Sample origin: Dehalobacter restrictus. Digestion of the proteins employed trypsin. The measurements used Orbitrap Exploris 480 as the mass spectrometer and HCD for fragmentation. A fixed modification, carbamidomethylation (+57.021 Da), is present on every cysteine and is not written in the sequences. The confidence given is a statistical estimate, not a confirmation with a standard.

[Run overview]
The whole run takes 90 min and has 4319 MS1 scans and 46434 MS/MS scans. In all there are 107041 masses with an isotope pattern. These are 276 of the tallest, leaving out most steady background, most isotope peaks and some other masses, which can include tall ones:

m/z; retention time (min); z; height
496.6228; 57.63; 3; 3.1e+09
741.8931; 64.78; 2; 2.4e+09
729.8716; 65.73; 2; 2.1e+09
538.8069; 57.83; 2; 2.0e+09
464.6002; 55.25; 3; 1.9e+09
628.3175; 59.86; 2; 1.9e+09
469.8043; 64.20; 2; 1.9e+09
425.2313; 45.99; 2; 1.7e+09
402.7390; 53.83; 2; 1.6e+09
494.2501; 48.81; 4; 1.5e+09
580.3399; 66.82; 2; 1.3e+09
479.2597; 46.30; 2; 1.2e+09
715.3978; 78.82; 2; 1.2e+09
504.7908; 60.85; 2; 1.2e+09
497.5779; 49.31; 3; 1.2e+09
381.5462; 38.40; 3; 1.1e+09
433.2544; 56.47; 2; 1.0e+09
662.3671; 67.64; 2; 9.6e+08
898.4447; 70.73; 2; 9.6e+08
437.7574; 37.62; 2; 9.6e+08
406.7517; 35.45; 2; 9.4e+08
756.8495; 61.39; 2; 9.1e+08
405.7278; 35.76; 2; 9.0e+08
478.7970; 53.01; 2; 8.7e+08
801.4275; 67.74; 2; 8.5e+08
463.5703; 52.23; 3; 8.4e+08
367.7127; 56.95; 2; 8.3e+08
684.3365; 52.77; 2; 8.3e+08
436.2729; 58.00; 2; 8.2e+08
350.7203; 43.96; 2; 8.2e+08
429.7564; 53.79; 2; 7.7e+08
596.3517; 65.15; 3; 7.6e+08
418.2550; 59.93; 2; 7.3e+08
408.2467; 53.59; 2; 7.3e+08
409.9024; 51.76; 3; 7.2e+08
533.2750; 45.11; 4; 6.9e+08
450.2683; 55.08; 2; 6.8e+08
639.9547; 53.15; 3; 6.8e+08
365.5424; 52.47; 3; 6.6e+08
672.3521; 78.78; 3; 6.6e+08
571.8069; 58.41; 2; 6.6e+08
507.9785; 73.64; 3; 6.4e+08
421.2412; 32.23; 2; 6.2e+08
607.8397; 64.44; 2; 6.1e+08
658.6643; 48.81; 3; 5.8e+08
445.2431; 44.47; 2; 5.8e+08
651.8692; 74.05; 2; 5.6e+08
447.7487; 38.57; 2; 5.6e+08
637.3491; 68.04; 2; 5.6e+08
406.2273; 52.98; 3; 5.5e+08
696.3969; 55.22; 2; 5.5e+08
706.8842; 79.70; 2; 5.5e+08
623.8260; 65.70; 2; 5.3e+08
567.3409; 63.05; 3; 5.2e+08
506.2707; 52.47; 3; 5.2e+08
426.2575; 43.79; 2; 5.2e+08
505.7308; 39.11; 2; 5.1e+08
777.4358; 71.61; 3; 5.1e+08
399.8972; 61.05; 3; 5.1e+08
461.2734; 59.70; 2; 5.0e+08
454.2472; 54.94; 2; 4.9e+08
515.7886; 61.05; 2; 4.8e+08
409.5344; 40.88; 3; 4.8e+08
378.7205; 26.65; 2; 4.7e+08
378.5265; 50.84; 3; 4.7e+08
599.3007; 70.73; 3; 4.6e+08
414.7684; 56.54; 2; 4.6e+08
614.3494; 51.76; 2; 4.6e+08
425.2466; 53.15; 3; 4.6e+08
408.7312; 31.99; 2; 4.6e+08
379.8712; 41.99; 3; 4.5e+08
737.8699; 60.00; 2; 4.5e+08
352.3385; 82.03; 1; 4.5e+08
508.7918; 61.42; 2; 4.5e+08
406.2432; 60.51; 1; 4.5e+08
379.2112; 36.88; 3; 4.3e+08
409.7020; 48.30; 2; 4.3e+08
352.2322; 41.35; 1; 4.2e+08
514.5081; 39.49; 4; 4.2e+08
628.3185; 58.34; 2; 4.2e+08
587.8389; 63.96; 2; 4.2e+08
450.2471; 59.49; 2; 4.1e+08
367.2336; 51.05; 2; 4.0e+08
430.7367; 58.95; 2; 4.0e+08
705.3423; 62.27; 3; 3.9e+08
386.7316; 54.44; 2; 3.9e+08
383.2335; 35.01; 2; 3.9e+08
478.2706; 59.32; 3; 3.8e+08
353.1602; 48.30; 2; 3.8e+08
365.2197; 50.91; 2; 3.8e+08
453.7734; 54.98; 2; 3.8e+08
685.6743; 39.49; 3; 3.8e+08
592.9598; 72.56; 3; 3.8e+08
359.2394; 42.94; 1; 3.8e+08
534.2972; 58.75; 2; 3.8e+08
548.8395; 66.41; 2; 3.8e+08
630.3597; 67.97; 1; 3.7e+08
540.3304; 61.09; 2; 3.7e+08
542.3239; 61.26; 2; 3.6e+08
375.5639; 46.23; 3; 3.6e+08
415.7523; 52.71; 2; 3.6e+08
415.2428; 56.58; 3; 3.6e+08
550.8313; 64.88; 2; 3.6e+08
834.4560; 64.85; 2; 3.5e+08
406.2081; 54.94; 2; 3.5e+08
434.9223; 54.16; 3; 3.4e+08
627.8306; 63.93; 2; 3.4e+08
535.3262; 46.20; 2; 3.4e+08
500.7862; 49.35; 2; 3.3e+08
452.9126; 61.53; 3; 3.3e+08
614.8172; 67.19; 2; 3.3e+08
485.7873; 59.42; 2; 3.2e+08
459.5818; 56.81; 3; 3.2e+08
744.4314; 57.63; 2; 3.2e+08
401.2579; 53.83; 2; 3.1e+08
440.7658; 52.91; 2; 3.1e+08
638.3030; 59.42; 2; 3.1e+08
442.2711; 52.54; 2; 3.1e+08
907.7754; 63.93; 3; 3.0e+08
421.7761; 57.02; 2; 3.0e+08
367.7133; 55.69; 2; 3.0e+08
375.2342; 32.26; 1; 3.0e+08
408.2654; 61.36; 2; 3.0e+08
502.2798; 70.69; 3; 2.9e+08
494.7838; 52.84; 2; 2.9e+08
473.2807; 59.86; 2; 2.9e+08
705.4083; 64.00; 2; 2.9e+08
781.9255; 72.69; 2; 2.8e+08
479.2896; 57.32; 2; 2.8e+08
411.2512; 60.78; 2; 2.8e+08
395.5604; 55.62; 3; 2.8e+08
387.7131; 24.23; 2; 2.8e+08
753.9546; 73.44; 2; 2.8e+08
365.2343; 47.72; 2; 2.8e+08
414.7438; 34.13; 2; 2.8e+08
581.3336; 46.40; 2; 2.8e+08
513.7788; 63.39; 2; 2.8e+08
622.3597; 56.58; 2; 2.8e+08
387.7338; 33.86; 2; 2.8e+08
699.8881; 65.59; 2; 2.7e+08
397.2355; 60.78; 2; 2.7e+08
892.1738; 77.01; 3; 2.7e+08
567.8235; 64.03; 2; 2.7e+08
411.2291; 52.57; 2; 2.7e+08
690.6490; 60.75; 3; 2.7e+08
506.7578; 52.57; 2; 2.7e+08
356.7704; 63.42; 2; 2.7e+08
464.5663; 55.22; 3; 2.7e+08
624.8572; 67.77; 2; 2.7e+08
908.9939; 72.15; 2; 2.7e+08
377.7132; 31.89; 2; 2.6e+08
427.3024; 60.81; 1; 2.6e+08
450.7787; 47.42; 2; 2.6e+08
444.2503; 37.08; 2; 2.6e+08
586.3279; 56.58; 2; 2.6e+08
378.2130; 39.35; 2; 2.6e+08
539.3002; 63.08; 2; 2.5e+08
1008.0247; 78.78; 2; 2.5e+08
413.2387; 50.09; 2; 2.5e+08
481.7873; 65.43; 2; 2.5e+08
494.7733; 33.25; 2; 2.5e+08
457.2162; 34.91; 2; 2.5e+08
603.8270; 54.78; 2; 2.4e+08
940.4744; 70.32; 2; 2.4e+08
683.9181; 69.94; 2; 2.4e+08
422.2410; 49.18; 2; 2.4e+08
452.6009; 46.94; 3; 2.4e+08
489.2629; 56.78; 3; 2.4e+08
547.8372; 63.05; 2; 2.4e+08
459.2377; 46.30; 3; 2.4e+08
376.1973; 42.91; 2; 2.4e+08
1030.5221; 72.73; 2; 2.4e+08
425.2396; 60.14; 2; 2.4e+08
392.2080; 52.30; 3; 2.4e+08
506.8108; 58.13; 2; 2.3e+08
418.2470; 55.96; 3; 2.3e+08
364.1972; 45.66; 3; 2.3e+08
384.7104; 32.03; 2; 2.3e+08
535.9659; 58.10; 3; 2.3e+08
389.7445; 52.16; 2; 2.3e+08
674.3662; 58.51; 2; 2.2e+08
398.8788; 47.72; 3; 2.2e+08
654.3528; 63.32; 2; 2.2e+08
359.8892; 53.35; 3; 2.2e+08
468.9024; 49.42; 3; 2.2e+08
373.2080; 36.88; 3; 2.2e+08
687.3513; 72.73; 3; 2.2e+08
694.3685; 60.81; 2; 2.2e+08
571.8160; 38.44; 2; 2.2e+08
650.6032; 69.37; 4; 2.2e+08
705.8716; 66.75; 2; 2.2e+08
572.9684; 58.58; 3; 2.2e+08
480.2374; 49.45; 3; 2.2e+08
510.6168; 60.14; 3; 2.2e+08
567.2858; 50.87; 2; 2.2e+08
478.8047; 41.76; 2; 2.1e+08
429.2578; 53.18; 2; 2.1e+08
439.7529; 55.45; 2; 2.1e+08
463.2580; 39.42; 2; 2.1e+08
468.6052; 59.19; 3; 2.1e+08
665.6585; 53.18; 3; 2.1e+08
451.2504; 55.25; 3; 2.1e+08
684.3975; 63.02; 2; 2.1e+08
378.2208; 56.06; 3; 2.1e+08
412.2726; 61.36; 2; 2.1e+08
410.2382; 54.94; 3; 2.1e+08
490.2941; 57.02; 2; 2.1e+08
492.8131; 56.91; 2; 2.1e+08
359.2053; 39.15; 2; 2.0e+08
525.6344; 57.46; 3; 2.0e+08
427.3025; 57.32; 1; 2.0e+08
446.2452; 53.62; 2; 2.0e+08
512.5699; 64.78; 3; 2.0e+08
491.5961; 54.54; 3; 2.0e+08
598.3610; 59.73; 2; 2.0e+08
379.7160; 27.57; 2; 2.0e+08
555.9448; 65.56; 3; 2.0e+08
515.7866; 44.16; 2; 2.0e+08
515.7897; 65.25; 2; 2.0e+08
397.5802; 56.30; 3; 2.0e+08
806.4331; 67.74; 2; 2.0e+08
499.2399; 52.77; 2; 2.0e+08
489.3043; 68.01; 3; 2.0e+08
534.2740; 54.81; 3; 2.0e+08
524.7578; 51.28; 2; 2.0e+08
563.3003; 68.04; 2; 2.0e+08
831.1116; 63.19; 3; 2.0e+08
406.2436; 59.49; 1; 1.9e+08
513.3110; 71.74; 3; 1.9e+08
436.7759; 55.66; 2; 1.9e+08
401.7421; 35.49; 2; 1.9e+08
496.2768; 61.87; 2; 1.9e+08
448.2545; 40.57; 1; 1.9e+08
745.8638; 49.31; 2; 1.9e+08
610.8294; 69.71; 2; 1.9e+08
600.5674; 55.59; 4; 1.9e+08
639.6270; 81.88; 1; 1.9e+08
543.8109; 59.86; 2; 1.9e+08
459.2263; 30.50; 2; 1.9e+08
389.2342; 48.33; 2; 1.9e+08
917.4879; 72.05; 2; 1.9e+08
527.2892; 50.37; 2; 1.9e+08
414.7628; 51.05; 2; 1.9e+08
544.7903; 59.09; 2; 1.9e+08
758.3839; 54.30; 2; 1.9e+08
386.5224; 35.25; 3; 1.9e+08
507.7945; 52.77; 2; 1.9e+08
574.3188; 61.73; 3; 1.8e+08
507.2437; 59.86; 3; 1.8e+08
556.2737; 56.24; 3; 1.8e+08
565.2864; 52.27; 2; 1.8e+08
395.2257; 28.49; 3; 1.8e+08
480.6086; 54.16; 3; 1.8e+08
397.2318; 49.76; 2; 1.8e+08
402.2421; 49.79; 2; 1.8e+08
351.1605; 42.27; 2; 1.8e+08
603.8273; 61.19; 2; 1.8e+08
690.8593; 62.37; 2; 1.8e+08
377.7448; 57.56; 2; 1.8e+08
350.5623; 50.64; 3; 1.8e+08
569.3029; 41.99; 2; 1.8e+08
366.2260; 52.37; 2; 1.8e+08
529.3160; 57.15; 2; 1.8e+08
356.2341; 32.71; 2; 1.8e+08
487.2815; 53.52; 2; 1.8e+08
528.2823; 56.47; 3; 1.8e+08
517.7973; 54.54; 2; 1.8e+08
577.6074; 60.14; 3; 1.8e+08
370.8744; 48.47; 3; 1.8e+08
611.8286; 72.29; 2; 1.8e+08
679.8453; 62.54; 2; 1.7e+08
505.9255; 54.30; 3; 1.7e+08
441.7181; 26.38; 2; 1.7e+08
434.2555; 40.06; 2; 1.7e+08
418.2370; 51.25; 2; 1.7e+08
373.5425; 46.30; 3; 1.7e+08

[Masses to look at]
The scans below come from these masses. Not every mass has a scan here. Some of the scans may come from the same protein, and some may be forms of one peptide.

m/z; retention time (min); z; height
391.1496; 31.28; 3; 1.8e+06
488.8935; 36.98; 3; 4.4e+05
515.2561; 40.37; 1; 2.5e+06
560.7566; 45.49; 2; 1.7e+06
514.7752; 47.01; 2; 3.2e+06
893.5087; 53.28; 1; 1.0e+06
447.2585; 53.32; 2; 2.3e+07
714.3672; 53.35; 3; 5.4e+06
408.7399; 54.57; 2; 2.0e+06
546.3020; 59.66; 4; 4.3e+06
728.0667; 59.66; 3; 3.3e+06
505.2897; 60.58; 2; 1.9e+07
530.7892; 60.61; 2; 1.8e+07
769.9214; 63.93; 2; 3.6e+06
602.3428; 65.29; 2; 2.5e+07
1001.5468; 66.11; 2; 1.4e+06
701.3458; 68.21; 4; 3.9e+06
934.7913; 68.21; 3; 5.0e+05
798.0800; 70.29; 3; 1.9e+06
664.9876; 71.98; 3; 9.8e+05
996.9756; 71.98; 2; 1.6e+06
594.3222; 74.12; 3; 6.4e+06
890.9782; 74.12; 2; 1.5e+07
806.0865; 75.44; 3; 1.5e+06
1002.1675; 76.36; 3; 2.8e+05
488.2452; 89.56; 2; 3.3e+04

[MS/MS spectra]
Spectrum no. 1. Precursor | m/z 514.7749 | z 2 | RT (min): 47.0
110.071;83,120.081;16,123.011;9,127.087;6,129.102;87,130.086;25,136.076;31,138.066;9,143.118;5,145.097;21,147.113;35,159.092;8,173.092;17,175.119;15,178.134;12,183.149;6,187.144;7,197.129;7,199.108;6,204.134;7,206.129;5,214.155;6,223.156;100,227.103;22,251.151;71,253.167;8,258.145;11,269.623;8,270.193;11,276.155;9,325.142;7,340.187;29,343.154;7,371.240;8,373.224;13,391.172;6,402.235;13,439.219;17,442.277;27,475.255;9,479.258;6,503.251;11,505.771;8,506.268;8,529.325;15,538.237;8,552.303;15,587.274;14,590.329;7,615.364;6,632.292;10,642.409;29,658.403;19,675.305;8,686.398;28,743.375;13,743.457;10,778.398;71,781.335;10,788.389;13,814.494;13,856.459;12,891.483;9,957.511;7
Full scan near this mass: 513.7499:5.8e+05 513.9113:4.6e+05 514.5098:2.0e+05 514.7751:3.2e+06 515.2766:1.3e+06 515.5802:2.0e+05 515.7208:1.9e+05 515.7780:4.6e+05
Peptide call: HLPELYEK
Posterior probability: 99%
Lower-ranked matches: -
Protein: DNA alkylation repair protein (GQ588_04025, A0A857DF13)
Peak labels: a2+ 223.156, y1-H2O+ 129.102, imm H 110.071, b2+ 251.151, y6+ 778.398, y1+ 147.113, imm Y 136.076, internal-LPE 340.187, y1-NH3+ 130.086, internal-PE 227.103, y3+ 439.219, y4+ 552.303, y2-H2O+ 258.145, internal-PELY 503.251, internal-PELYE 632.292, y7+ 891.483, y2+ 276.155, prec-H2O++ isotope 506.268, prec-H2O++ 505.771, b5+ 590.329, internal-PE-CO 199.108

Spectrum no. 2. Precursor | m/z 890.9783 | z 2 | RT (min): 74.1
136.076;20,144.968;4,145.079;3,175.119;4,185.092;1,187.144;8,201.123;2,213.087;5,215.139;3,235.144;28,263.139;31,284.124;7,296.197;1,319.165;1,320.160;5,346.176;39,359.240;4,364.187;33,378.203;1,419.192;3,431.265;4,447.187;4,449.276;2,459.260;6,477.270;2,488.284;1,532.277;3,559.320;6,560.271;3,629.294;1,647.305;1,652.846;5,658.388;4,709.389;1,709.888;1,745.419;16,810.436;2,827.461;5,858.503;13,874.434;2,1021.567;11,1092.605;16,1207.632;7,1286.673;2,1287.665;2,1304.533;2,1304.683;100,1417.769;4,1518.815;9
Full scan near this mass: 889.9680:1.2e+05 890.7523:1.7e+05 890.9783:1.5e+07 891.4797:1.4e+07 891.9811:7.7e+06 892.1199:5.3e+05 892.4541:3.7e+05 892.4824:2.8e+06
Peptide call: YVTLPDAYLSVAEALR
Posterior probability: 99%
Lower-ranked matches: -
Protein: CTP synthase (pyrG, A0A857DP54)
Peak labels: y12+ 1304.683, b3-H2O+ 346.176, b3+ 364.187, b2+ 263.139, a2+ 235.144, imm Y 136.076, y10+ 1092.605, y7+ 745.419, y8+ 858.503, y9+ 1021.567, y14+ 1518.815, internal-TL-CO 187.144, y11+ 1207.632, internal-PDA 284.124, y5+ 559.320, b4-H2O+ 459.260, y12++ 652.846, internal-PD 213.087, y13+ 1417.769, internal-PDAY 447.187, y1+ 175.119, y3+ 359.240, y6+ 658.388, internal-PDAYL 560.271, internal-TL 215.139, a4+ 449.276, internal-VT 201.123, y12-NH3+ 1287.665, y12-H2O+ 1286.673, b4+ 477.270, y4+ 488.284, internal-PDAYLS 647.305, internal-PD-CO 185.092, y13++ isotope 709.888, y13++ 709.389

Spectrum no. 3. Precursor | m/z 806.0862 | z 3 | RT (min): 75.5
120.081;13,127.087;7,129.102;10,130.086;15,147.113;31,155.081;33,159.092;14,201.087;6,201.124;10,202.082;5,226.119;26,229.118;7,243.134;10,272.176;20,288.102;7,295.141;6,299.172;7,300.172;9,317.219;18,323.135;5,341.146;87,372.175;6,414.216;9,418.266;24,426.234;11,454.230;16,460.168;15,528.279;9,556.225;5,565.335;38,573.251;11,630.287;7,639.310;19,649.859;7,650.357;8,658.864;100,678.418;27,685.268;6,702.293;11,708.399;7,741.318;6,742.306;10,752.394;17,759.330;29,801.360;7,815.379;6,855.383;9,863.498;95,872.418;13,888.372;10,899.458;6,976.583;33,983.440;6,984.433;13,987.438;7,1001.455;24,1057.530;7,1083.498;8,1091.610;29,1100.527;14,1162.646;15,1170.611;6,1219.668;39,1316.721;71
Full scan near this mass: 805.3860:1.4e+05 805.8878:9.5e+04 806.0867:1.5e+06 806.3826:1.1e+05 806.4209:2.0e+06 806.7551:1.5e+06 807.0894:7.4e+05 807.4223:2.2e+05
Peptide call: WINSEELEVPGADLGQIFTGIK
Posterior probability: 99%
Lower-ranked matches: -
Protein: CTP synthase (pyrG, A0A857DP54)
Peak labels: y13++ 658.864, y8+ 863.498, internal-PGAD 341.146, y13+ 1316.721, y12+ 1219.668, y5+ 565.335, internal-PG 155.081, y9+ 976.583, y1+ 147.113, y10+ 1091.610, b6+ 759.330, y6+ 678.418, internal-PGA 226.119, b8+ 1001.455, y4+ 418.266, a2+ 272.176, y3+ 317.219, internal-PGADL 454.230, y1-NH3+ 130.086, y11+ 1162.646, internal-NSEE 460.168, b9+ 1100.527, imm W 159.092, b7+ 872.418, b8-NH3+ 984.433, imm F 120.081, internal-EL 243.134, b6-NH3+ 742.306, y4-NH3++ 201.124, y1-H2O+ 129.102, b3+ 414.216, b2+ 300.172, b7-NH3+ 855.383, b9-NH3+ 1083.498, y13-NH3++ 650.357, b5+ 630.287, y14++ 708.399, internal-EV 229.118, internal-PG-CO 127.087, y13-H2O++ 649.859, internal-LGQ 299.172, b8-H2O+ 983.440, b6-H2O+ 741.318, internal-EEL 372.175, internal-NS 202.082

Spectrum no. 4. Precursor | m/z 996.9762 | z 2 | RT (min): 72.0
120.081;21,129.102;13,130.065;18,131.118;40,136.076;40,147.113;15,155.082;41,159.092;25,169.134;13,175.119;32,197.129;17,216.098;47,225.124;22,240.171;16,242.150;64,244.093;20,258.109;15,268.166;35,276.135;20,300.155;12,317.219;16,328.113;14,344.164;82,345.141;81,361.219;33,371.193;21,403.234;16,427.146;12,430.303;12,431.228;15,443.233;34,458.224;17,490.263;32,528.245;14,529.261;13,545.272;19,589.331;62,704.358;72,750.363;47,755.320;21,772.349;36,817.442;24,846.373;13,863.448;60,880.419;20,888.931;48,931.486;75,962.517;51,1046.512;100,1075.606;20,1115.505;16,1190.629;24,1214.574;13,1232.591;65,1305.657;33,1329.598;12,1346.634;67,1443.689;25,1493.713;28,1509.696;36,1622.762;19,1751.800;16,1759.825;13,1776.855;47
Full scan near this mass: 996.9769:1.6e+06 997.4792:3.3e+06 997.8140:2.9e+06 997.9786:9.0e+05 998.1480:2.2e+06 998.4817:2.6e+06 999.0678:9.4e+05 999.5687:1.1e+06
Peptide call: LQEEGMDDIVLCCLGIK
Posterior probability: 99%
Lower-ranked matches: -
Protein: CTP synthase (pyrG, A0A857DP54)
Peak labels: b2+ 242.150, y7+ 863.448, y8+ 962.517, y6+ 750.363, y11+ 1305.657, y13+ 1493.713, y10+ 1190.629, b2-NH3+ 225.124, b3+ 371.193, y9+ 1075.606, y14+ 1622.762, y15+ 1751.800, y3+ 317.219, y1+ 147.113, y1-H2O+ 129.102, y4+ 430.303

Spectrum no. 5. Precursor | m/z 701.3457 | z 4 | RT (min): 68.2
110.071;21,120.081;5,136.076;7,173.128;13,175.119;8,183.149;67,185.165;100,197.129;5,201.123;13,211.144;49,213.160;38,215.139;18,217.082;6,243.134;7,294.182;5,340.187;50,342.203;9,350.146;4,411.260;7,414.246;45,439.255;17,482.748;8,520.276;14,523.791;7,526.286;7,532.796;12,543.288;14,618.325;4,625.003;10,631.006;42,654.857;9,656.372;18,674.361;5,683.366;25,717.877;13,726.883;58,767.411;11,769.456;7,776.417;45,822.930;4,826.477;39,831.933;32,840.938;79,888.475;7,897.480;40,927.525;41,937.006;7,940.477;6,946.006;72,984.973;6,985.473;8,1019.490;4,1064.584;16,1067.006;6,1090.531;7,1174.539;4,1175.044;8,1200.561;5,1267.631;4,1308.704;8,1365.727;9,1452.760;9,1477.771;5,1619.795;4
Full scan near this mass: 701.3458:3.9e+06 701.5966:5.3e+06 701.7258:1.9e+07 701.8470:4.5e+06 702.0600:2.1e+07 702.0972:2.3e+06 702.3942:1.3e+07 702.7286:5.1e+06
Peptide call: LVEISEYPDHPWFVASQFHPEFK
Posterior probability: 90%
Lower-ranked matches: -
Protein: CTP synthase (pyrG, A0A857DP54)
Peak labels: a2+ 185.165, b2+ 213.160, imm H 110.071, y4+ 520.276, b3+ 342.203, y16++ isotope 985.473, y19++ isotope 1175.044, imm Y 136.076, y9+ 1090.531, y16++ 984.973, y2+ 294.182, imm F 120.081, y19++ 1174.539, y8+ 1019.490, y13+ 1619.795
Likely co-fragmented peptide: VIPLEVSGPFHTGLLEPAAR (3+), giving y1+ 175.119, y4+ 414.246, y5+ 543.288, y6+ 656.372, y7+ 769.456, y8+ 826.477, y9+ 927.525, y10+ 1064.584, y12+ 1308.704, y13+ 1365.727, y14+ 1452.760

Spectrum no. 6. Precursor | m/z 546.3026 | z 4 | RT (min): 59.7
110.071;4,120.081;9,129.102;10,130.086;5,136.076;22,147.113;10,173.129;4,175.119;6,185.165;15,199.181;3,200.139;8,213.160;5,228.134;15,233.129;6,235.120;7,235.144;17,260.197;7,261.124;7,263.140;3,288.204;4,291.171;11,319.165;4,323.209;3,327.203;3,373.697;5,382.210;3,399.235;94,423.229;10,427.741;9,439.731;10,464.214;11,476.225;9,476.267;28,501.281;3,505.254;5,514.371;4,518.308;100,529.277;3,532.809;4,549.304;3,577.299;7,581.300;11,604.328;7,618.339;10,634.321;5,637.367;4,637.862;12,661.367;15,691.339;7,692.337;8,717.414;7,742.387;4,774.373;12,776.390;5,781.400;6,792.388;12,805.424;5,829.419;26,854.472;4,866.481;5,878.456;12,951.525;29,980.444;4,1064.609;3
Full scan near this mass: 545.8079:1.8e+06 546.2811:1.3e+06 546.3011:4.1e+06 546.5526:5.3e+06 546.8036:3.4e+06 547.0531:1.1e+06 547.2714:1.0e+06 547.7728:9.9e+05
Peptide call: KGDYLGGTVQVIPHITNEIK
Posterior probability: 99%
Lower-ranked matches: -
Protein: CTP synthase (pyrG, A0A857DP54)
Peak labels: y8+ 951.525, y8++ 476.267, imm Y 136.076, internal-LGG 228.134, b8-H2O+ 774.373, b8+ 792.388, y11-NH3++ 637.862, b4+ 464.214, y1-H2O+ 129.102, y1+ 147.113, y7++ 427.741, internal-PHITNE 692.337, y6+ 717.414, y5+ 604.328, b7+ 691.339, b5+ 577.299, y2+ 260.197, y1-NH3+ 130.086, b6+ 634.321, y11-H2O++ 637.367, y7+ 854.472, y9++ 532.809, imm H 110.071, y9+ 1064.609, a5+ 549.304, internal-VQV 327.203

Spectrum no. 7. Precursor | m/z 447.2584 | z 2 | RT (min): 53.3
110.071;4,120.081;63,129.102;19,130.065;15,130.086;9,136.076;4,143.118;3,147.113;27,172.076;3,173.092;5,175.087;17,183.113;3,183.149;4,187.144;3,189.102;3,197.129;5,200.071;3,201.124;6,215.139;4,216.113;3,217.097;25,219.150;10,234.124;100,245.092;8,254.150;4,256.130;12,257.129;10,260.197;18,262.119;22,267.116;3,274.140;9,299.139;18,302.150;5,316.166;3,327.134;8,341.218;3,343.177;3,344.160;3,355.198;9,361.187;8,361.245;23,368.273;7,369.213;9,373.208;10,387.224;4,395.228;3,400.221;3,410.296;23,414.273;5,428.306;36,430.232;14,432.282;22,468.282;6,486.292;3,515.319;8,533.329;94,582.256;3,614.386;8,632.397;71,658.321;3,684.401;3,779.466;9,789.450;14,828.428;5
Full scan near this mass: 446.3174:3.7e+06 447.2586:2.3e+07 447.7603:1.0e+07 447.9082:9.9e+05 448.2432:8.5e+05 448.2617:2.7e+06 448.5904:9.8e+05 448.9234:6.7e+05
Peptide call: NFVTATLK
Posterior probability: 99%
Lower-ranked matches: -
Protein: CTP synthase (pyrG, A0A857DP54)
Peak labels: a2+ 234.124, y5+ 533.329, y6+ 632.397, imm F 120.081, y1+ 147.113, y3+ 361.245, b2+ 262.119, y4+ 432.282, y1-H2O+ 129.102, y2+ 260.197, internal-TAT-H2O 256.130, internal-VTAT 373.208, y1-NH3+ 130.086, internal-TAT 274.140, y7+ 779.466, b3+ 361.187, y5-H2O+ 515.319, y6-H2O+ 614.386, b2-NH3+ 245.092, internal-VT 201.124, internal-TA 173.092, internal-TL-H2O 197.129, y4-H2O+ 414.273, internal-TL 215.139, internal-TATL 387.224, internal-TL-CO 187.144, b3-H2O+ 343.177, internal-VT-H2O 183.113, b3-NH3+ 344.160

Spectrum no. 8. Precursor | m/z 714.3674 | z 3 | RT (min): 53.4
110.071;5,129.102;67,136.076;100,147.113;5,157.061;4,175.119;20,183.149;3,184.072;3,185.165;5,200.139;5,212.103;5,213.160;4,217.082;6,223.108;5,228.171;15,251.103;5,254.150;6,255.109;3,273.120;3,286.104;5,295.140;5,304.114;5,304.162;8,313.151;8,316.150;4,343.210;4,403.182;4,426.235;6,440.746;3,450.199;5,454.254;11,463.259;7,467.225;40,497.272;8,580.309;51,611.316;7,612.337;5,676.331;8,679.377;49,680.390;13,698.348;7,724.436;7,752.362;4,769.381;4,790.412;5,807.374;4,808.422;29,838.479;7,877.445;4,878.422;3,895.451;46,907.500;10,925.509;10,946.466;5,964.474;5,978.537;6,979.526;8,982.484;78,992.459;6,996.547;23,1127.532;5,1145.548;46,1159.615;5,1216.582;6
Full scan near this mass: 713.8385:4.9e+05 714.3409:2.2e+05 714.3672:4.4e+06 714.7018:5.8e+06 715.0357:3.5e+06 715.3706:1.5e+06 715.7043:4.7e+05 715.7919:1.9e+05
Peptide call: VKPNTLANSAYSSEVIYER
Posterior probability: 98%
Lower-ranked matches: -
Protein: CTP synthase (pyrG, A0A857DP54)
Peak labels: imm Y 136.076, y8+ 982.484, y4+ 580.309, y5+ 679.377, y9+ 1145.548, y7+ 895.451, y3+ 467.225, y6+ 808.422, b10+ 996.547, y1+ 175.119, b2+ 228.171, b9-H2O++ 454.254, b9+ 925.509, b9-H2O+ 907.500, internal-PNT 313.151, internal-PNTLA 497.272, b10-NH3+ 979.526, y2+ 304.162, internal-PNTLAN 611.316, b7+ 724.436, b9++ 463.259, b8+ 838.479, y10+ 1216.582, internal-PNTL 426.235, b10-H2O+ 978.537, internal-SE 217.082, internal-PN 212.103, y3-NH3+ 450.199, y8-H2O+ 964.474, y9-H2O+ 1127.532, internal-PNT-H2O 295.140, internal-YS 251.103, internal-VI-CO 185.165, internal-YS-CO 223.108, b11+ 1159.615, y6-H2O+ 790.412, internal-SSE-H2O 286.104, internal-SSE 304.114, internal-SEV 316.150, internal-SSEV 403.182, internal-VI 213.160, y7-H2O+ 877.445, y7-NH3+ 878.422, internal-ANS 273.120, internal-ANS-H2O 255.109

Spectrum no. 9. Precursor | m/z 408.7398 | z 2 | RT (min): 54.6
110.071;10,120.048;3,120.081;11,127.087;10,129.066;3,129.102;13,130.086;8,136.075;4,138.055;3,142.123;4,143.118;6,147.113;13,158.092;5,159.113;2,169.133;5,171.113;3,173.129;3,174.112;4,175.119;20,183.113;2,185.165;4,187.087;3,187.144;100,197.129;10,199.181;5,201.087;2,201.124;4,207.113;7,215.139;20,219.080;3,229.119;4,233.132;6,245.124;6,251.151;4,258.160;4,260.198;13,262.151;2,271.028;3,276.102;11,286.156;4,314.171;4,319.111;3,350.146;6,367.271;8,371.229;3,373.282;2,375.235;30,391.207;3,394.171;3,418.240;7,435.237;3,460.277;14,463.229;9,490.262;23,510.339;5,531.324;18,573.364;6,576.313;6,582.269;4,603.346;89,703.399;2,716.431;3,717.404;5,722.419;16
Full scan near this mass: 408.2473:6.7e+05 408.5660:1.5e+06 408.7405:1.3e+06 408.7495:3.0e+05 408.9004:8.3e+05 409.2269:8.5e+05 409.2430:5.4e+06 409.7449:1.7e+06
Peptide call: VWLVSGR
Posterior probability: 90%
Lower-ranked matches: -
Protein: DNA alkylation repair protein (GQ588_04025, A0A857DF13)
Peak labels: y1+ 175.119, y5+ 531.324, y4+ 418.240, y6+ 717.404, y1-NH3+ 158.092, b2+ 286.156, a2+ 258.160

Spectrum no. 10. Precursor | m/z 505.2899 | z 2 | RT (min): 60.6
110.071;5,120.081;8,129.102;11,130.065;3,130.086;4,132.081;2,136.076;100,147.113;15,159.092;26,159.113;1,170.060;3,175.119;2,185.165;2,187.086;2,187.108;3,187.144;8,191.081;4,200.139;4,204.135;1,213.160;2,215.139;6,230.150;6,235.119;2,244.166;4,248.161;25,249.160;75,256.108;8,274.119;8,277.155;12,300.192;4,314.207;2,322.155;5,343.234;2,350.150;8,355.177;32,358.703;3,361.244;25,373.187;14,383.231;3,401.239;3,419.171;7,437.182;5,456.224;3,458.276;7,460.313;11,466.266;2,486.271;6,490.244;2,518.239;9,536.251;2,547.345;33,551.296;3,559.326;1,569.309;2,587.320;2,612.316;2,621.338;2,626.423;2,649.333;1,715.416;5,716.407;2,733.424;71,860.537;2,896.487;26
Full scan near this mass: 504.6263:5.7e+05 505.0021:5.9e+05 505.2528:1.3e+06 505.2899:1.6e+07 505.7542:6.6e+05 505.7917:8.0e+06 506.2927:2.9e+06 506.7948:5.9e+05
Peptide call: IYWSVITK
Posterior probability: 99%
Lower-ranked matches: -
Protein: CTP synthase (pyrG, A0A857DP54)
Peak labels: imm Y 136.076, a2+ 249.160, y6+ 733.424, y5+ 547.345, internal-WSV-H2O 355.177, y7+ 896.487, imm W 159.092, y3+ 361.244, y2+ 248.161, y1+ 147.113, internal-WSV 373.187, b2+ 277.155, y4+ 460.313, y1-H2O+ 129.102, internal-WS 274.119, internal-YW 350.150, internal-WS-H2O 256.108, internal-IT-CO 187.144, internal-YWS-H2O 419.171, internal-WSVI 486.271, y2-H2O+ 230.150, internal-IT 215.139, internal-YWS 437.182, internal-YW-CO 322.155, y6-H2O+ 715.416, y1-NH3+ 130.086, internal-SVI 300.192, internal-SV 187.108, internal-SVIT 401.239, y6-NH3++ 358.703, internal-VI-CO 185.165, internal-VI 213.160, internal-YWSV 536.251, y3-H2O+ 343.234, internal-VIT 314.207, a5+ 621.338, internal-SV-CO 159.113, b5+ 649.333

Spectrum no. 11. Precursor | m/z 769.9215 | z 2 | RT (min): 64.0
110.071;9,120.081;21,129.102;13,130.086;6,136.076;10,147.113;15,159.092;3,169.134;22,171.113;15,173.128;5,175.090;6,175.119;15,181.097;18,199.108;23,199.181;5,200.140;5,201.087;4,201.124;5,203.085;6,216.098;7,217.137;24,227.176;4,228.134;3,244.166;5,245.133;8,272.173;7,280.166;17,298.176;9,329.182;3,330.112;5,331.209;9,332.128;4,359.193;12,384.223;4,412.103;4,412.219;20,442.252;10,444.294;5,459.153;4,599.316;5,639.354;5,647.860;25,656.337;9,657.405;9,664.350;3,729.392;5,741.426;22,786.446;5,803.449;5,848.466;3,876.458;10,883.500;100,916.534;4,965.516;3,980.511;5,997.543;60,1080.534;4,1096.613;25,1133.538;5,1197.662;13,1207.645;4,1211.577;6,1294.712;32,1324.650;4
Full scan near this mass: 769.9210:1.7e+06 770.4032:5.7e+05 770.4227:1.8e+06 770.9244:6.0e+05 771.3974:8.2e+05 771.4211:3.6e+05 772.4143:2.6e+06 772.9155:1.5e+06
Peptide call: LMPTVNPENVIGVR
Posterior probability: 99%
Lower-ranked matches: -
Protein: DNA alkylation repair protein (GQ588_04025, A0A857DF13)
Peak labels: y8+ 883.500, y9+ 997.543, y12+ 1294.712, y10+ 1096.613, y12++ 647.860, a2+ 217.137, internal-PT 199.108, internal-PTVN 412.219, internal-PT-H2O 181.097, internal-PTV-H2O 280.166, internal-IG 171.113, y1+ 175.119, y11+ 1197.662, y8++ 442.252, internal-PTV 298.176, y6+ 657.405, y3+ 331.209, b2+ 245.133, y7+ 786.446, y4+ 444.294, y9-NH3+ 980.511, internal-TV-CO 173.128, internal-TV 201.124, internal-NVIG 384.223

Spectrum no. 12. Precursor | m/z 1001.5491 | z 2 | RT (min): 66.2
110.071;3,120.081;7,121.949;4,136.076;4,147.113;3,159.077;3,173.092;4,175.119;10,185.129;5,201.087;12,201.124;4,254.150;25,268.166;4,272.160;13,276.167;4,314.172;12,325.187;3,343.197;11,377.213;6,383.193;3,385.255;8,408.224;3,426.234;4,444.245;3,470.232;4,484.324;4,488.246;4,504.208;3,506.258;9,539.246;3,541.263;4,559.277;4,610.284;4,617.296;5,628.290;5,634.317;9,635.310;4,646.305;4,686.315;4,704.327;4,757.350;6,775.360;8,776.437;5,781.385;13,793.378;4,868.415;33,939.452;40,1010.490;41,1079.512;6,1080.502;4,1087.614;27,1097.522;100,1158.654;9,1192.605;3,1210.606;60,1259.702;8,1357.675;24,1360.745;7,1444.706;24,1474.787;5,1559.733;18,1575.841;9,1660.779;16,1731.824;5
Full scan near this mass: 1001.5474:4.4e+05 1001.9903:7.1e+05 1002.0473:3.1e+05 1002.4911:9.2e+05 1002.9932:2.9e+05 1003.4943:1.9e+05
Peptide call: EAIITNTTAPTIYEVPLR
Posterior probability: 99%
Lower-ranked matches: -
Protein: CTP synthase (pyrG, A0A857DP54)
Peak labels: y9+ 1087.614, b3+ 314.172, b2+ 201.087, y1+ 175.119, y14+ 1575.841, y10+ 1158.654, y11+ 1259.702, y3+ 385.255, y12+ 1360.745, y13+ 1474.787, y6+ 776.437, a2+ 173.092, y4+ 484.324, imm Y 136.076

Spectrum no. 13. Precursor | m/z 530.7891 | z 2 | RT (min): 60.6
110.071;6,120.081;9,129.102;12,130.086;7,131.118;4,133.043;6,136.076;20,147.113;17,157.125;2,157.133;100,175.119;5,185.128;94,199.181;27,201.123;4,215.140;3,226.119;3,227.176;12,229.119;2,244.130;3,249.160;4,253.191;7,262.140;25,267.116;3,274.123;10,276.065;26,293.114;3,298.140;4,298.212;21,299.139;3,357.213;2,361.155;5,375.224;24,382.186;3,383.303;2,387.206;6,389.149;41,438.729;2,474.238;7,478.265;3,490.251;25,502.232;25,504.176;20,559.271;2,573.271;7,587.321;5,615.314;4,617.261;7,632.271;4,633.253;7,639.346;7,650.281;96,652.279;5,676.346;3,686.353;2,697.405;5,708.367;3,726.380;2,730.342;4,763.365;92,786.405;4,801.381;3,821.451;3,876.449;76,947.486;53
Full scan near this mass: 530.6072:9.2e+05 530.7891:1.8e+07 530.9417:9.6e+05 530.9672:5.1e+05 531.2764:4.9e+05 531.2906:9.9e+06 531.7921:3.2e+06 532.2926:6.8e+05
Peptide call: LALLCDIDK
Posterior probability: 99%
Lower-ranked matches: -
Protein: CTP synthase (pyrG, A0A857DP54)
Peak labels: a2+ 157.133, y5+ 650.281, b2+ 185.128, y6+ 763.365, y7+ 876.449, y8+ 947.486, internal-LCD 389.149, internal-LL-CO 199.181, internal-CD 276.065, y2+ 262.140, y4+ 490.251, internal-LLCD 502.232, y3+ 375.224, b3+ 298.212, internal-CDID 504.176, y1+ 147.113, y1-H2O+ 129.102, internal-LL 227.176, internal-LC 274.123, y1-NH3+ 130.086, y5-NH3+ 633.253, internal-LLC 387.206, imm C(cam) 133.043, internal-DI-CO 201.123, y5-H2O+ 632.271, y2-H2O+ 244.130, y6++ 382.186, internal-DI 229.119, y3-H2O+ 357.213, b6+ 686.353, y7++ 438.729

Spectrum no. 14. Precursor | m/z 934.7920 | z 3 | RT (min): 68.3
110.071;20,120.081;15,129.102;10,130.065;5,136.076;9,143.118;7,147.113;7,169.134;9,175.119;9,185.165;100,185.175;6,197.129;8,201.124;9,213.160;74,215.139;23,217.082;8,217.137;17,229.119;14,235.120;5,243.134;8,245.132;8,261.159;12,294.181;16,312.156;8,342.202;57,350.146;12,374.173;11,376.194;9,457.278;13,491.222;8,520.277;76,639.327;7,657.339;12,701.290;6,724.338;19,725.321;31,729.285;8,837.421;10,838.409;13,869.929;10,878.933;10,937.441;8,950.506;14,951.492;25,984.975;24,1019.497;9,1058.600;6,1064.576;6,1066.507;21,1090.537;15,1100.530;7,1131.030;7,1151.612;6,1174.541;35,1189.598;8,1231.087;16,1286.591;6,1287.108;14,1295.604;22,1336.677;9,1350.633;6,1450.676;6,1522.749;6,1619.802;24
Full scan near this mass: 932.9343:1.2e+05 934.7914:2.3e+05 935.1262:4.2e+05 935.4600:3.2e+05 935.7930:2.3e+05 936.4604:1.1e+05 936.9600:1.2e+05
Same neutral mass as scan 5, at another charge and at about the same time. Recurring here: that scan's b3+, y2+, y4+, y8+, y9+, y13+, y16++ and y19++.
Peptide call: LVEISEYPDHPWFVASQFHPEFK
Posterior probability: 99%
Lower-ranked matches: -
Protein: CTP synthase (pyrG, A0A857DP54)
Peak labels: a2+ 185.165, y4+ 520.277, b2+ 213.160, b3+ 342.202, y19++ 1174.541, y13+ 1619.802, y16++ 984.975, internal-EI-CO 215.139, y21++ 1295.604, y17++ 1066.507, imm H 110.071, y20++ 1231.087, y2+ 294.181, imm F 120.081, y9+ 1090.537, internal-VE 229.119, y5+ 657.339, internal-PDH 350.146, internal-PEF 374.173, y14++ 878.933, y14-H2O++ 869.929, y1-H2O+ 129.102, y8+ 1019.497, imm Y 136.076, y11+ 1336.677, internal-IS 201.124, y10+ 1189.598, internal-EI 243.134, internal-SE 217.082, y5-H2O+ 639.327, y18++ 1131.030, y1+ 147.113, y12+ 1522.749, y21-H2O++ 1286.591, internal-HP 235.120

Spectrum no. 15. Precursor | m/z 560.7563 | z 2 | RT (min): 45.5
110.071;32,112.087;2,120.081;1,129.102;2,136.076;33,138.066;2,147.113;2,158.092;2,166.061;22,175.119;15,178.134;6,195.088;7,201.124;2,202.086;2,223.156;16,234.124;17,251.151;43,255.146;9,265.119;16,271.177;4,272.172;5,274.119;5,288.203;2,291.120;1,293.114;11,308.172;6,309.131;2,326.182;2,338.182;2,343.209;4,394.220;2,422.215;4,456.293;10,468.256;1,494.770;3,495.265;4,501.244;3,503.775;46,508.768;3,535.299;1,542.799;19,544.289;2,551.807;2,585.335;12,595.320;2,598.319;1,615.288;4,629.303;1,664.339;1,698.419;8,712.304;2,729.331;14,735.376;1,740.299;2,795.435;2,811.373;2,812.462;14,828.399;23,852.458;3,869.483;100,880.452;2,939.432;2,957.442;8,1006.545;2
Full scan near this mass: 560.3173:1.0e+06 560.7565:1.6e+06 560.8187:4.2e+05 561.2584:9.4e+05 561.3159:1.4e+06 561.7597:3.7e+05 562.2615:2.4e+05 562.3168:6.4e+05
Peptide call: YEVNNYYR
Posterior probability: 99%
Lower-ranked matches: -
Protein: CTP synthase (pyrG, A0A857DP54)
Peak labels: imm Y 136.076, y6+ 828.399, a2+ 265.119, y1+ 175.119, y5+ 729.331, b2+ 293.114, y7+ 957.442, y4+ 615.288, y3+ 501.244, y5-NH3+ 712.304, y7-H2O+ 939.432, y1-NH3+ 158.092, y2+ 338.182, imm R-NH3 112.087, y6-NH3+ 811.373
Likely co-fragmented peptide: LHGNIELAPR (2+), giving b2+ 251.151, y2+ 272.172, b3+ 308.172, y3+ 343.209, b4+ 422.215, y4+ 456.293, b5+ 535.299, y5+ 585.335, b6+ 664.339, y6+ 698.419, y7+ 812.462, y8+ 869.483, y9+ 1006.545

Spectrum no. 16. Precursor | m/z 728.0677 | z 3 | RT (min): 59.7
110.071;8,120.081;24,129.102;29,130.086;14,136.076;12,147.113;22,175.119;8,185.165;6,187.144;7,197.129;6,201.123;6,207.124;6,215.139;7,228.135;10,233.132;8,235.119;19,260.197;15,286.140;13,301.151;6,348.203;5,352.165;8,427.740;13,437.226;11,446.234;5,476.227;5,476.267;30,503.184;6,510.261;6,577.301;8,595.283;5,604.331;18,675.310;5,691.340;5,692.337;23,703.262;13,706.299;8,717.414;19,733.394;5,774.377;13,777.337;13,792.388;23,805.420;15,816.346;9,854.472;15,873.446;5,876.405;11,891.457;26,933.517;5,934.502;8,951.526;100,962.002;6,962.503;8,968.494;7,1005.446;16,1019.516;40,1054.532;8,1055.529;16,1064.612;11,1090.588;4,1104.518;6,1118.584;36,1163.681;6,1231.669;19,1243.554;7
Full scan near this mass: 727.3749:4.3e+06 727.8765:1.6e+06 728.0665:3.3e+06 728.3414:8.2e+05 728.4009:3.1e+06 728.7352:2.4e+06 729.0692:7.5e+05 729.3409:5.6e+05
The same neutral mass as scan 6, at another charge and at about the same time. Shared peaks include scan 6's y2+, y5+, y6+, y7+, y7++, y8+, y8++ and y9+.
Peptide call: KGDYLGGTVQVIPHITNEIK
Posterior probability: 99%
Lower-ranked matches: -
Protein: CTP synthase (pyrG, A0A857DP54)
Peak labels: y8+ 951.526, b10+ 1019.516, b11+ 1118.584, y8++ 476.267, y1-H2O+ 129.102, b9+ 891.457, internal-PHITNE 692.337, b8+ 792.388, y1+ 147.113, internal-PH 235.119, b12+ 1231.669, y6+ 717.414, y5+ 604.331, y7+ 854.472, y2+ 260.197, y1-NH3+ 130.086, y7++ 427.740, b8-H2O+ 774.377, imm Y 136.076, y9+ 1064.612, b9-H2O++ 437.226, internal-VQ 228.135, b18++ isotope 962.503, imm H 110.071, b5+ 577.301, y8-NH3+ 934.502, internal-IT 215.139, internal-IT-CO 187.144, b3+ 301.151, b10++ 510.261, internal-IT-H2O 197.129, y10+ 1163.681, b18++ 962.002, internal-TV 201.123, internal-PH-CO 207.124, b9-H2O+ 873.446, b7+ 691.340, b9++ 446.234, y8-H2O+ 933.517, b14++ 733.394, internal-IPH 348.203, a11+ 1090.588

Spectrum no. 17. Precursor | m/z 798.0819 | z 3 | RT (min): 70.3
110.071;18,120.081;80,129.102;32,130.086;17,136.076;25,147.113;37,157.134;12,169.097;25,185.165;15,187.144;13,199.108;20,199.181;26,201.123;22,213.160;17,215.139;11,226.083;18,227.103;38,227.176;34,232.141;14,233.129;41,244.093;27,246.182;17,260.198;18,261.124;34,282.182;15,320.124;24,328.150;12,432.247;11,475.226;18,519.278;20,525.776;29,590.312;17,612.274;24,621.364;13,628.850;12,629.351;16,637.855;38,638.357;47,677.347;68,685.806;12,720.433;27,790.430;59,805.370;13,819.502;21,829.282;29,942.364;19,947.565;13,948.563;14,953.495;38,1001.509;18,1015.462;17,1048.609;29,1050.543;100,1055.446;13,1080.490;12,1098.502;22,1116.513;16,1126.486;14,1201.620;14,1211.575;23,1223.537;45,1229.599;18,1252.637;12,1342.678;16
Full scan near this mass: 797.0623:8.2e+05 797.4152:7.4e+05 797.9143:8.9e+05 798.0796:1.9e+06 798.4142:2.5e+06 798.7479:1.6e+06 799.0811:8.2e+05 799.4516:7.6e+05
Peptide call: ENVCYIHVTLLPYLSASGEVK
Posterior probability: 99%
Lower-ranked matches: -
Protein: CTP synthase (pyrG, A0A857DP54)
Peak labels: y10+ 1050.543, y7+ 677.347, y8+ 790.430, y9+ 953.495, y1+ 147.113, y1-H2O+ 129.102, y10++ 525.776, b2+ 244.093, imm Y 136.076, b9-H2O+ 1098.502, y5+ 519.278, b10+ 1229.599, imm H 110.071, b2-H2O+ 226.083, y2+ 246.182, y6+ 590.312, b8+ 1015.462, y1-NH3+ 130.086, b11+ 1342.678, b9+ 1116.513, y4+ 432.247
Likely co-fragmented peptide: FGDPETQVVM[+15.9949]TLLK (2+), giving y2+ 260.198, b3+ 320.124, y5+ 621.364, y6+ 720.433, y7+ 819.502, y8+ 947.565, y9+ 1048.609

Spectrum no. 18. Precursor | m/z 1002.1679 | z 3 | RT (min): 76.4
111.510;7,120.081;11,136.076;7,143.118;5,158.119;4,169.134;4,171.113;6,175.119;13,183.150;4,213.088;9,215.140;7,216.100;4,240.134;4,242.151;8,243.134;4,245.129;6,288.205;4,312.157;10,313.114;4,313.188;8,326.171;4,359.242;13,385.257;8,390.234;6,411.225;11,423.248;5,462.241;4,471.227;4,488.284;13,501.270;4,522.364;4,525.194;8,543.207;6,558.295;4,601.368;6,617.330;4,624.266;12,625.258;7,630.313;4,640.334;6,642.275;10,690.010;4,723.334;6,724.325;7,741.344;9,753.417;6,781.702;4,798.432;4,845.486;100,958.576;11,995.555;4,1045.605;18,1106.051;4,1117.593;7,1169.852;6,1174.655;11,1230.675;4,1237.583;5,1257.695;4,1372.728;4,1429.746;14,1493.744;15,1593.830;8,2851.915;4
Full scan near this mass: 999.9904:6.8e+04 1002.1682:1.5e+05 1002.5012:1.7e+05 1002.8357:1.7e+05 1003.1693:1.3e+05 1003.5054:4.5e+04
Peptide call: ESNPDVVITEIGGTVGDM[+15.9949]ESLPFLEAIR
Posterior probability: 90%
Lower-ranked matches: -
Protein: CTP synthase (pyrG, A0A857DP54)
Peak labels: y7+ 845.486, y9+ 1045.605, y13+ 1493.744, y13-CH4SO+ 1429.746, y1+ 175.119, y4+ 488.284, y3+ 359.242, b6-H2O+ 624.266, imm F 120.081, y8+ 958.576, y10+ 1174.655, internal-PDVV 411.225, b6+ 642.275, internal-PDV 312.157, internal-PD 213.088, b7+ 741.344, b5-H2O+ 525.194, internal-IT 215.140, b7-NH3+ 724.325, b7-H2O+ 723.334, y5+ 601.368, b5+ 543.207, internal-PF 245.129, internal-IG 171.113, y7++ 423.248, internal-IG-CO 143.118, internal-EI 243.134, internal-PFLEA 558.295, b3-H2O+ 313.114, y2+ 288.205, y11-CH4SO+ 1257.695, internal-GGT 216.100

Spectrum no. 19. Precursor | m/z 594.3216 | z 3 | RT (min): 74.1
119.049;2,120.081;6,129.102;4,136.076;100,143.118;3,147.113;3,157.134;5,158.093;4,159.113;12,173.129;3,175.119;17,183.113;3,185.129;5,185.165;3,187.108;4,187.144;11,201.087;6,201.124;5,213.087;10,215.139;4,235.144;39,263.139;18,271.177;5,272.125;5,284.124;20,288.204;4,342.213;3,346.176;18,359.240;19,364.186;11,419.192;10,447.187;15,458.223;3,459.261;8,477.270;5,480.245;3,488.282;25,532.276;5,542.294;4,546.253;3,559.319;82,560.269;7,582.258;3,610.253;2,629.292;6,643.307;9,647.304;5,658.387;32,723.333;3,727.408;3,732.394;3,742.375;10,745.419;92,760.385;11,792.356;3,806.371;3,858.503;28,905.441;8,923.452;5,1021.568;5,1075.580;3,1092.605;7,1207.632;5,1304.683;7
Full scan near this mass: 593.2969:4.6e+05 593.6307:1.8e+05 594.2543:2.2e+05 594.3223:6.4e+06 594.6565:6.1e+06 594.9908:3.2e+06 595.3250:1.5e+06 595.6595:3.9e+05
The same neutral mass as scan 2, at another charge and at about the same time. Shared peaks include scan 2's y5+, y6+, y7+, y8+, y9+, y10+, y11+ and y12+.
Peptide call: YVTLPDAYLSVAEALR
Posterior probability: 99%
Lower-ranked matches: -
Protein: CTP synthase (pyrG, A0A857DP54)
Peak labels: imm Y 136.076, y7+ 745.419, y5+ 559.319, a2+ 235.144, y6+ 658.387, y8+ 858.503, y4+ 488.282, internal-PDA 284.124, y3+ 359.240, b3-H2O+ 346.176, b2+ 263.139, y1+ 175.119, internal-PDAY 447.187, internal-SV-CO 159.113, b7+ 760.385, internal-TL-CO 187.144, b3+ 364.186, internal-PD 213.087, b7-H2O+ 742.375, b4-H2O+ 459.261, b8-H2O+ 905.441, internal-PDAYL 560.269, y10+ 1092.605, y12+ 1304.683, internal-AE 201.087, b8+ 923.452, y2-NH3+ 271.177, y9+ 1021.568, internal-PDAYLS 647.304, internal-AL 185.129, internal-AEA 272.125, b4+ 477.270, y11+ 1207.632, internal-VT 201.124, internal-AL-CO 157.134, y1-NH3+ 158.093, internal-TL 215.139, y2+ 288.204, internal-SV 187.108, y5-NH3+ 542.294, internal-VT-H2O 183.113, y3-NH3+ 342.213, y7-H2O+ 727.408, a7+ 732.394, y10-NH3+ 1075.580, internal-VT-CO 173.129

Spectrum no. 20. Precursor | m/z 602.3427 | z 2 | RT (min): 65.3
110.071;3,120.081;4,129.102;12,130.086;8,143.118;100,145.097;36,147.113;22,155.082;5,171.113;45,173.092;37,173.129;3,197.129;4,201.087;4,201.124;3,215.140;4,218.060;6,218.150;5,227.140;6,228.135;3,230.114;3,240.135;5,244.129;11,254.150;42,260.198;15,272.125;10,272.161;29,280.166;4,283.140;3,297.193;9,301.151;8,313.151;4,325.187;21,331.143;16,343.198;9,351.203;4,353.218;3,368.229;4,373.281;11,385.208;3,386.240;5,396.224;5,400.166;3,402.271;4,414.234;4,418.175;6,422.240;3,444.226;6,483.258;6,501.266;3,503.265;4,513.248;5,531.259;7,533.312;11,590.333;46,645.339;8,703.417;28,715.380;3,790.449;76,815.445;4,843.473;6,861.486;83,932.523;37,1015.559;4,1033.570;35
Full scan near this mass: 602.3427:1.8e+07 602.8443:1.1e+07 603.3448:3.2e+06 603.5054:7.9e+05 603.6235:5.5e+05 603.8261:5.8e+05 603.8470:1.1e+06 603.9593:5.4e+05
Peptide call: GITAASLGCLLK
Posterior probability: 99%
Lower-ranked matches: -
Protein: CTP synthase (pyrG, A0A857DP54)
Peak labels: a2+ 143.118, y8+ 861.486, y7+ 790.449, y5+ 590.333, b2+ 171.113, b3-H2O+ 254.150, y9+ 932.523, internal-TA 173.092, internal-TA-CO 145.097, y10+ 1033.570, b3+ 272.161, y6+ 703.417, y1+ 147.113, b4-H2O+ 325.187, internal-LGC 331.143, y2+ 260.198, y1-H2O+ 129.102, y4+ 533.312, internal-TAA 244.129, y3+ 373.281, b4+ 343.198, y1-NH3+ 130.086, internal-LGCL 444.226, y8-H2O+ 843.473, internal-GC 218.060, internal-SLGC 418.175, b6-H2O+ 483.258, a5+ 386.240, internal-TA-H2O 155.082, b5-H2O+ 396.224, y10-H2O+ 1015.559, b5+ 414.234, internal-IT-H2O 197.129, internal-IT 215.140, internal-AAS 230.114, y8-H2O++ 422.240, internal-SL 201.124, internal-SL-CO 173.129, b6+ 501.266

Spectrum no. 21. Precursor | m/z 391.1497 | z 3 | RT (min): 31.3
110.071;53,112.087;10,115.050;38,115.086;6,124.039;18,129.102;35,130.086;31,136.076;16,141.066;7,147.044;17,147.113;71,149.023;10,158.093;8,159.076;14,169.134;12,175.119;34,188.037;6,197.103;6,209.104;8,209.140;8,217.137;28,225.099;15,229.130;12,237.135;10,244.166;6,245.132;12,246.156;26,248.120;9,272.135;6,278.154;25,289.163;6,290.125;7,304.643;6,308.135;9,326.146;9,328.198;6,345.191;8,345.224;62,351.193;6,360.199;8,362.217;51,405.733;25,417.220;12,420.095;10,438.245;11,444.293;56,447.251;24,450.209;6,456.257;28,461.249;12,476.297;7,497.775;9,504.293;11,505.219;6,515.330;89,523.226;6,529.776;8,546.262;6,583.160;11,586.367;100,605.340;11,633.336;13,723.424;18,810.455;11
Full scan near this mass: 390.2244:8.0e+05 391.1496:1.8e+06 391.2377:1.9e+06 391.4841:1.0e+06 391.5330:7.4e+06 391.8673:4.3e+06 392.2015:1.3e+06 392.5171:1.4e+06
Peptide call: no confident match
Part of the spectrum fits: GGM[+15.9949]TSHAAVVAR (3+), giving b2+ 115.050, y1+ 175.119, y2+ 246.156, y3+ 345.224, y4+ 444.293, y5+ 515.330, y6+ 586.367, y7+ 723.424, y8+ 810.455

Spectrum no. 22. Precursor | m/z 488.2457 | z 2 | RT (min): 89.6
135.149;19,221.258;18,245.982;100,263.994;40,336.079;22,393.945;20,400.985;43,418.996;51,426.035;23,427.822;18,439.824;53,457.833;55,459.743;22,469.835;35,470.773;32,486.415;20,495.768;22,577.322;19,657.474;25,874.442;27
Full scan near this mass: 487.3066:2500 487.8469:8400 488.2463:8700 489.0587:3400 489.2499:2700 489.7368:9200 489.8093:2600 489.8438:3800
Peptide call: unknown

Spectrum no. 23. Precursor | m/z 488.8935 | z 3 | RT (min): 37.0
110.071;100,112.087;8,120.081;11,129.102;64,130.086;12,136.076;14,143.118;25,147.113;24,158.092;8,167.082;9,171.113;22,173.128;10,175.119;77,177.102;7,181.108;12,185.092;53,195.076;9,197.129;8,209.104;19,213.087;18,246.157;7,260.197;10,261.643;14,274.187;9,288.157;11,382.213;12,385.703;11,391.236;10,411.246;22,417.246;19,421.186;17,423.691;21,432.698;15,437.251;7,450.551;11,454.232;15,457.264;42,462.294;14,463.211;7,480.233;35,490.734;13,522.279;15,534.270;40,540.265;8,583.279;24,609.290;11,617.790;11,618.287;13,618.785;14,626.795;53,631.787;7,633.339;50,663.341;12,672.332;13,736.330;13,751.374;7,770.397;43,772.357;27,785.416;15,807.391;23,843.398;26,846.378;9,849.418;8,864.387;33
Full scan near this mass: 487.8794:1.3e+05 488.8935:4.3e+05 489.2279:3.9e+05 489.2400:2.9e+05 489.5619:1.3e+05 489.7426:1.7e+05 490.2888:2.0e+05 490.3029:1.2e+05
Peptide call: unassigned

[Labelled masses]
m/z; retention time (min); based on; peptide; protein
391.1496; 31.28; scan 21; no label; -
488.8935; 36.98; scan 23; no label; -
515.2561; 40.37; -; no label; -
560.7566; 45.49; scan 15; YEVNNYYR; pyrG
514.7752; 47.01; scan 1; HLPELYEK; DNA alkylation repair protein (A0A857DF13)
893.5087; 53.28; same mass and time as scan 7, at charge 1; NFVTATLK; pyrG
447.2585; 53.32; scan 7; NFVTATLK; pyrG
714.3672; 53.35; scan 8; VKPNTLANSAYSSEVIYER; pyrG
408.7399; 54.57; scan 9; VWLVSGR; DNA alkylation repair protein (A0A857DF13)
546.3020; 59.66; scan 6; KGDYLGGTVQVIPHITNEIK; pyrG
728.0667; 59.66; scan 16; KGDYLGGTVQVIPHITNEIK; pyrG
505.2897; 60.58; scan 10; IYWSVITK; pyrG
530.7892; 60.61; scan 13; LALLCDIDK; pyrG
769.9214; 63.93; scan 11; LMPTVNPENVIGVR; DNA alkylation repair protein (A0A857DF13)
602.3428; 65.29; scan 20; GITAASLGCLLK; pyrG
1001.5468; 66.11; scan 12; EAIITNTTAPTIYEVPLR; pyrG
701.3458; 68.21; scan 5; LVEISEYPDHPWFVASQFHPEFK; pyrG
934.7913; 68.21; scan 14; LVEISEYPDHPWFVASQFHPEFK; pyrG
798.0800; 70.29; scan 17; ENVCYIHVTLLPYLSASGEVK; pyrG
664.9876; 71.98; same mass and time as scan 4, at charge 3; LQEEGMDDIVLCCLGIK; pyrG
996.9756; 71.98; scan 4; LQEEGMDDIVLCCLGIK; pyrG
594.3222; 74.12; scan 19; YVTLPDAYLSVAEALR; pyrG
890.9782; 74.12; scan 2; YVTLPDAYLSVAEALR; pyrG
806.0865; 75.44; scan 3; WINSEELEVPGADLGQIFTGIK; pyrG
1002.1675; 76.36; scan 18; ESNPDVVITEIGGTVGDM[+15.9949]ESLPFLEAIR; pyrG
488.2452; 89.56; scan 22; no label; -

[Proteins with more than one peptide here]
- Scans 1, 9 and 11: 3 peptides of DNA alkylation repair protein (GQ588_04025, A0A857DF13). These scans cover residues 26-39, 115-122 and 125-131 of its 228 residues.
- Scans 2, 3, 4, 5, 6, 7, 8, 10, 12, 13, 14, 15, 16, 17, 18, 19 and 20: 14 peptides of CTP synthase (pyrG, A0A857DP54). These scans cover residues 18-29, 94-101, 104-123, 132-159, 168-188, 225-268, 299-314, 328-349, 442-460, 465-472, 491-513 and 525-532 of its 534 residues.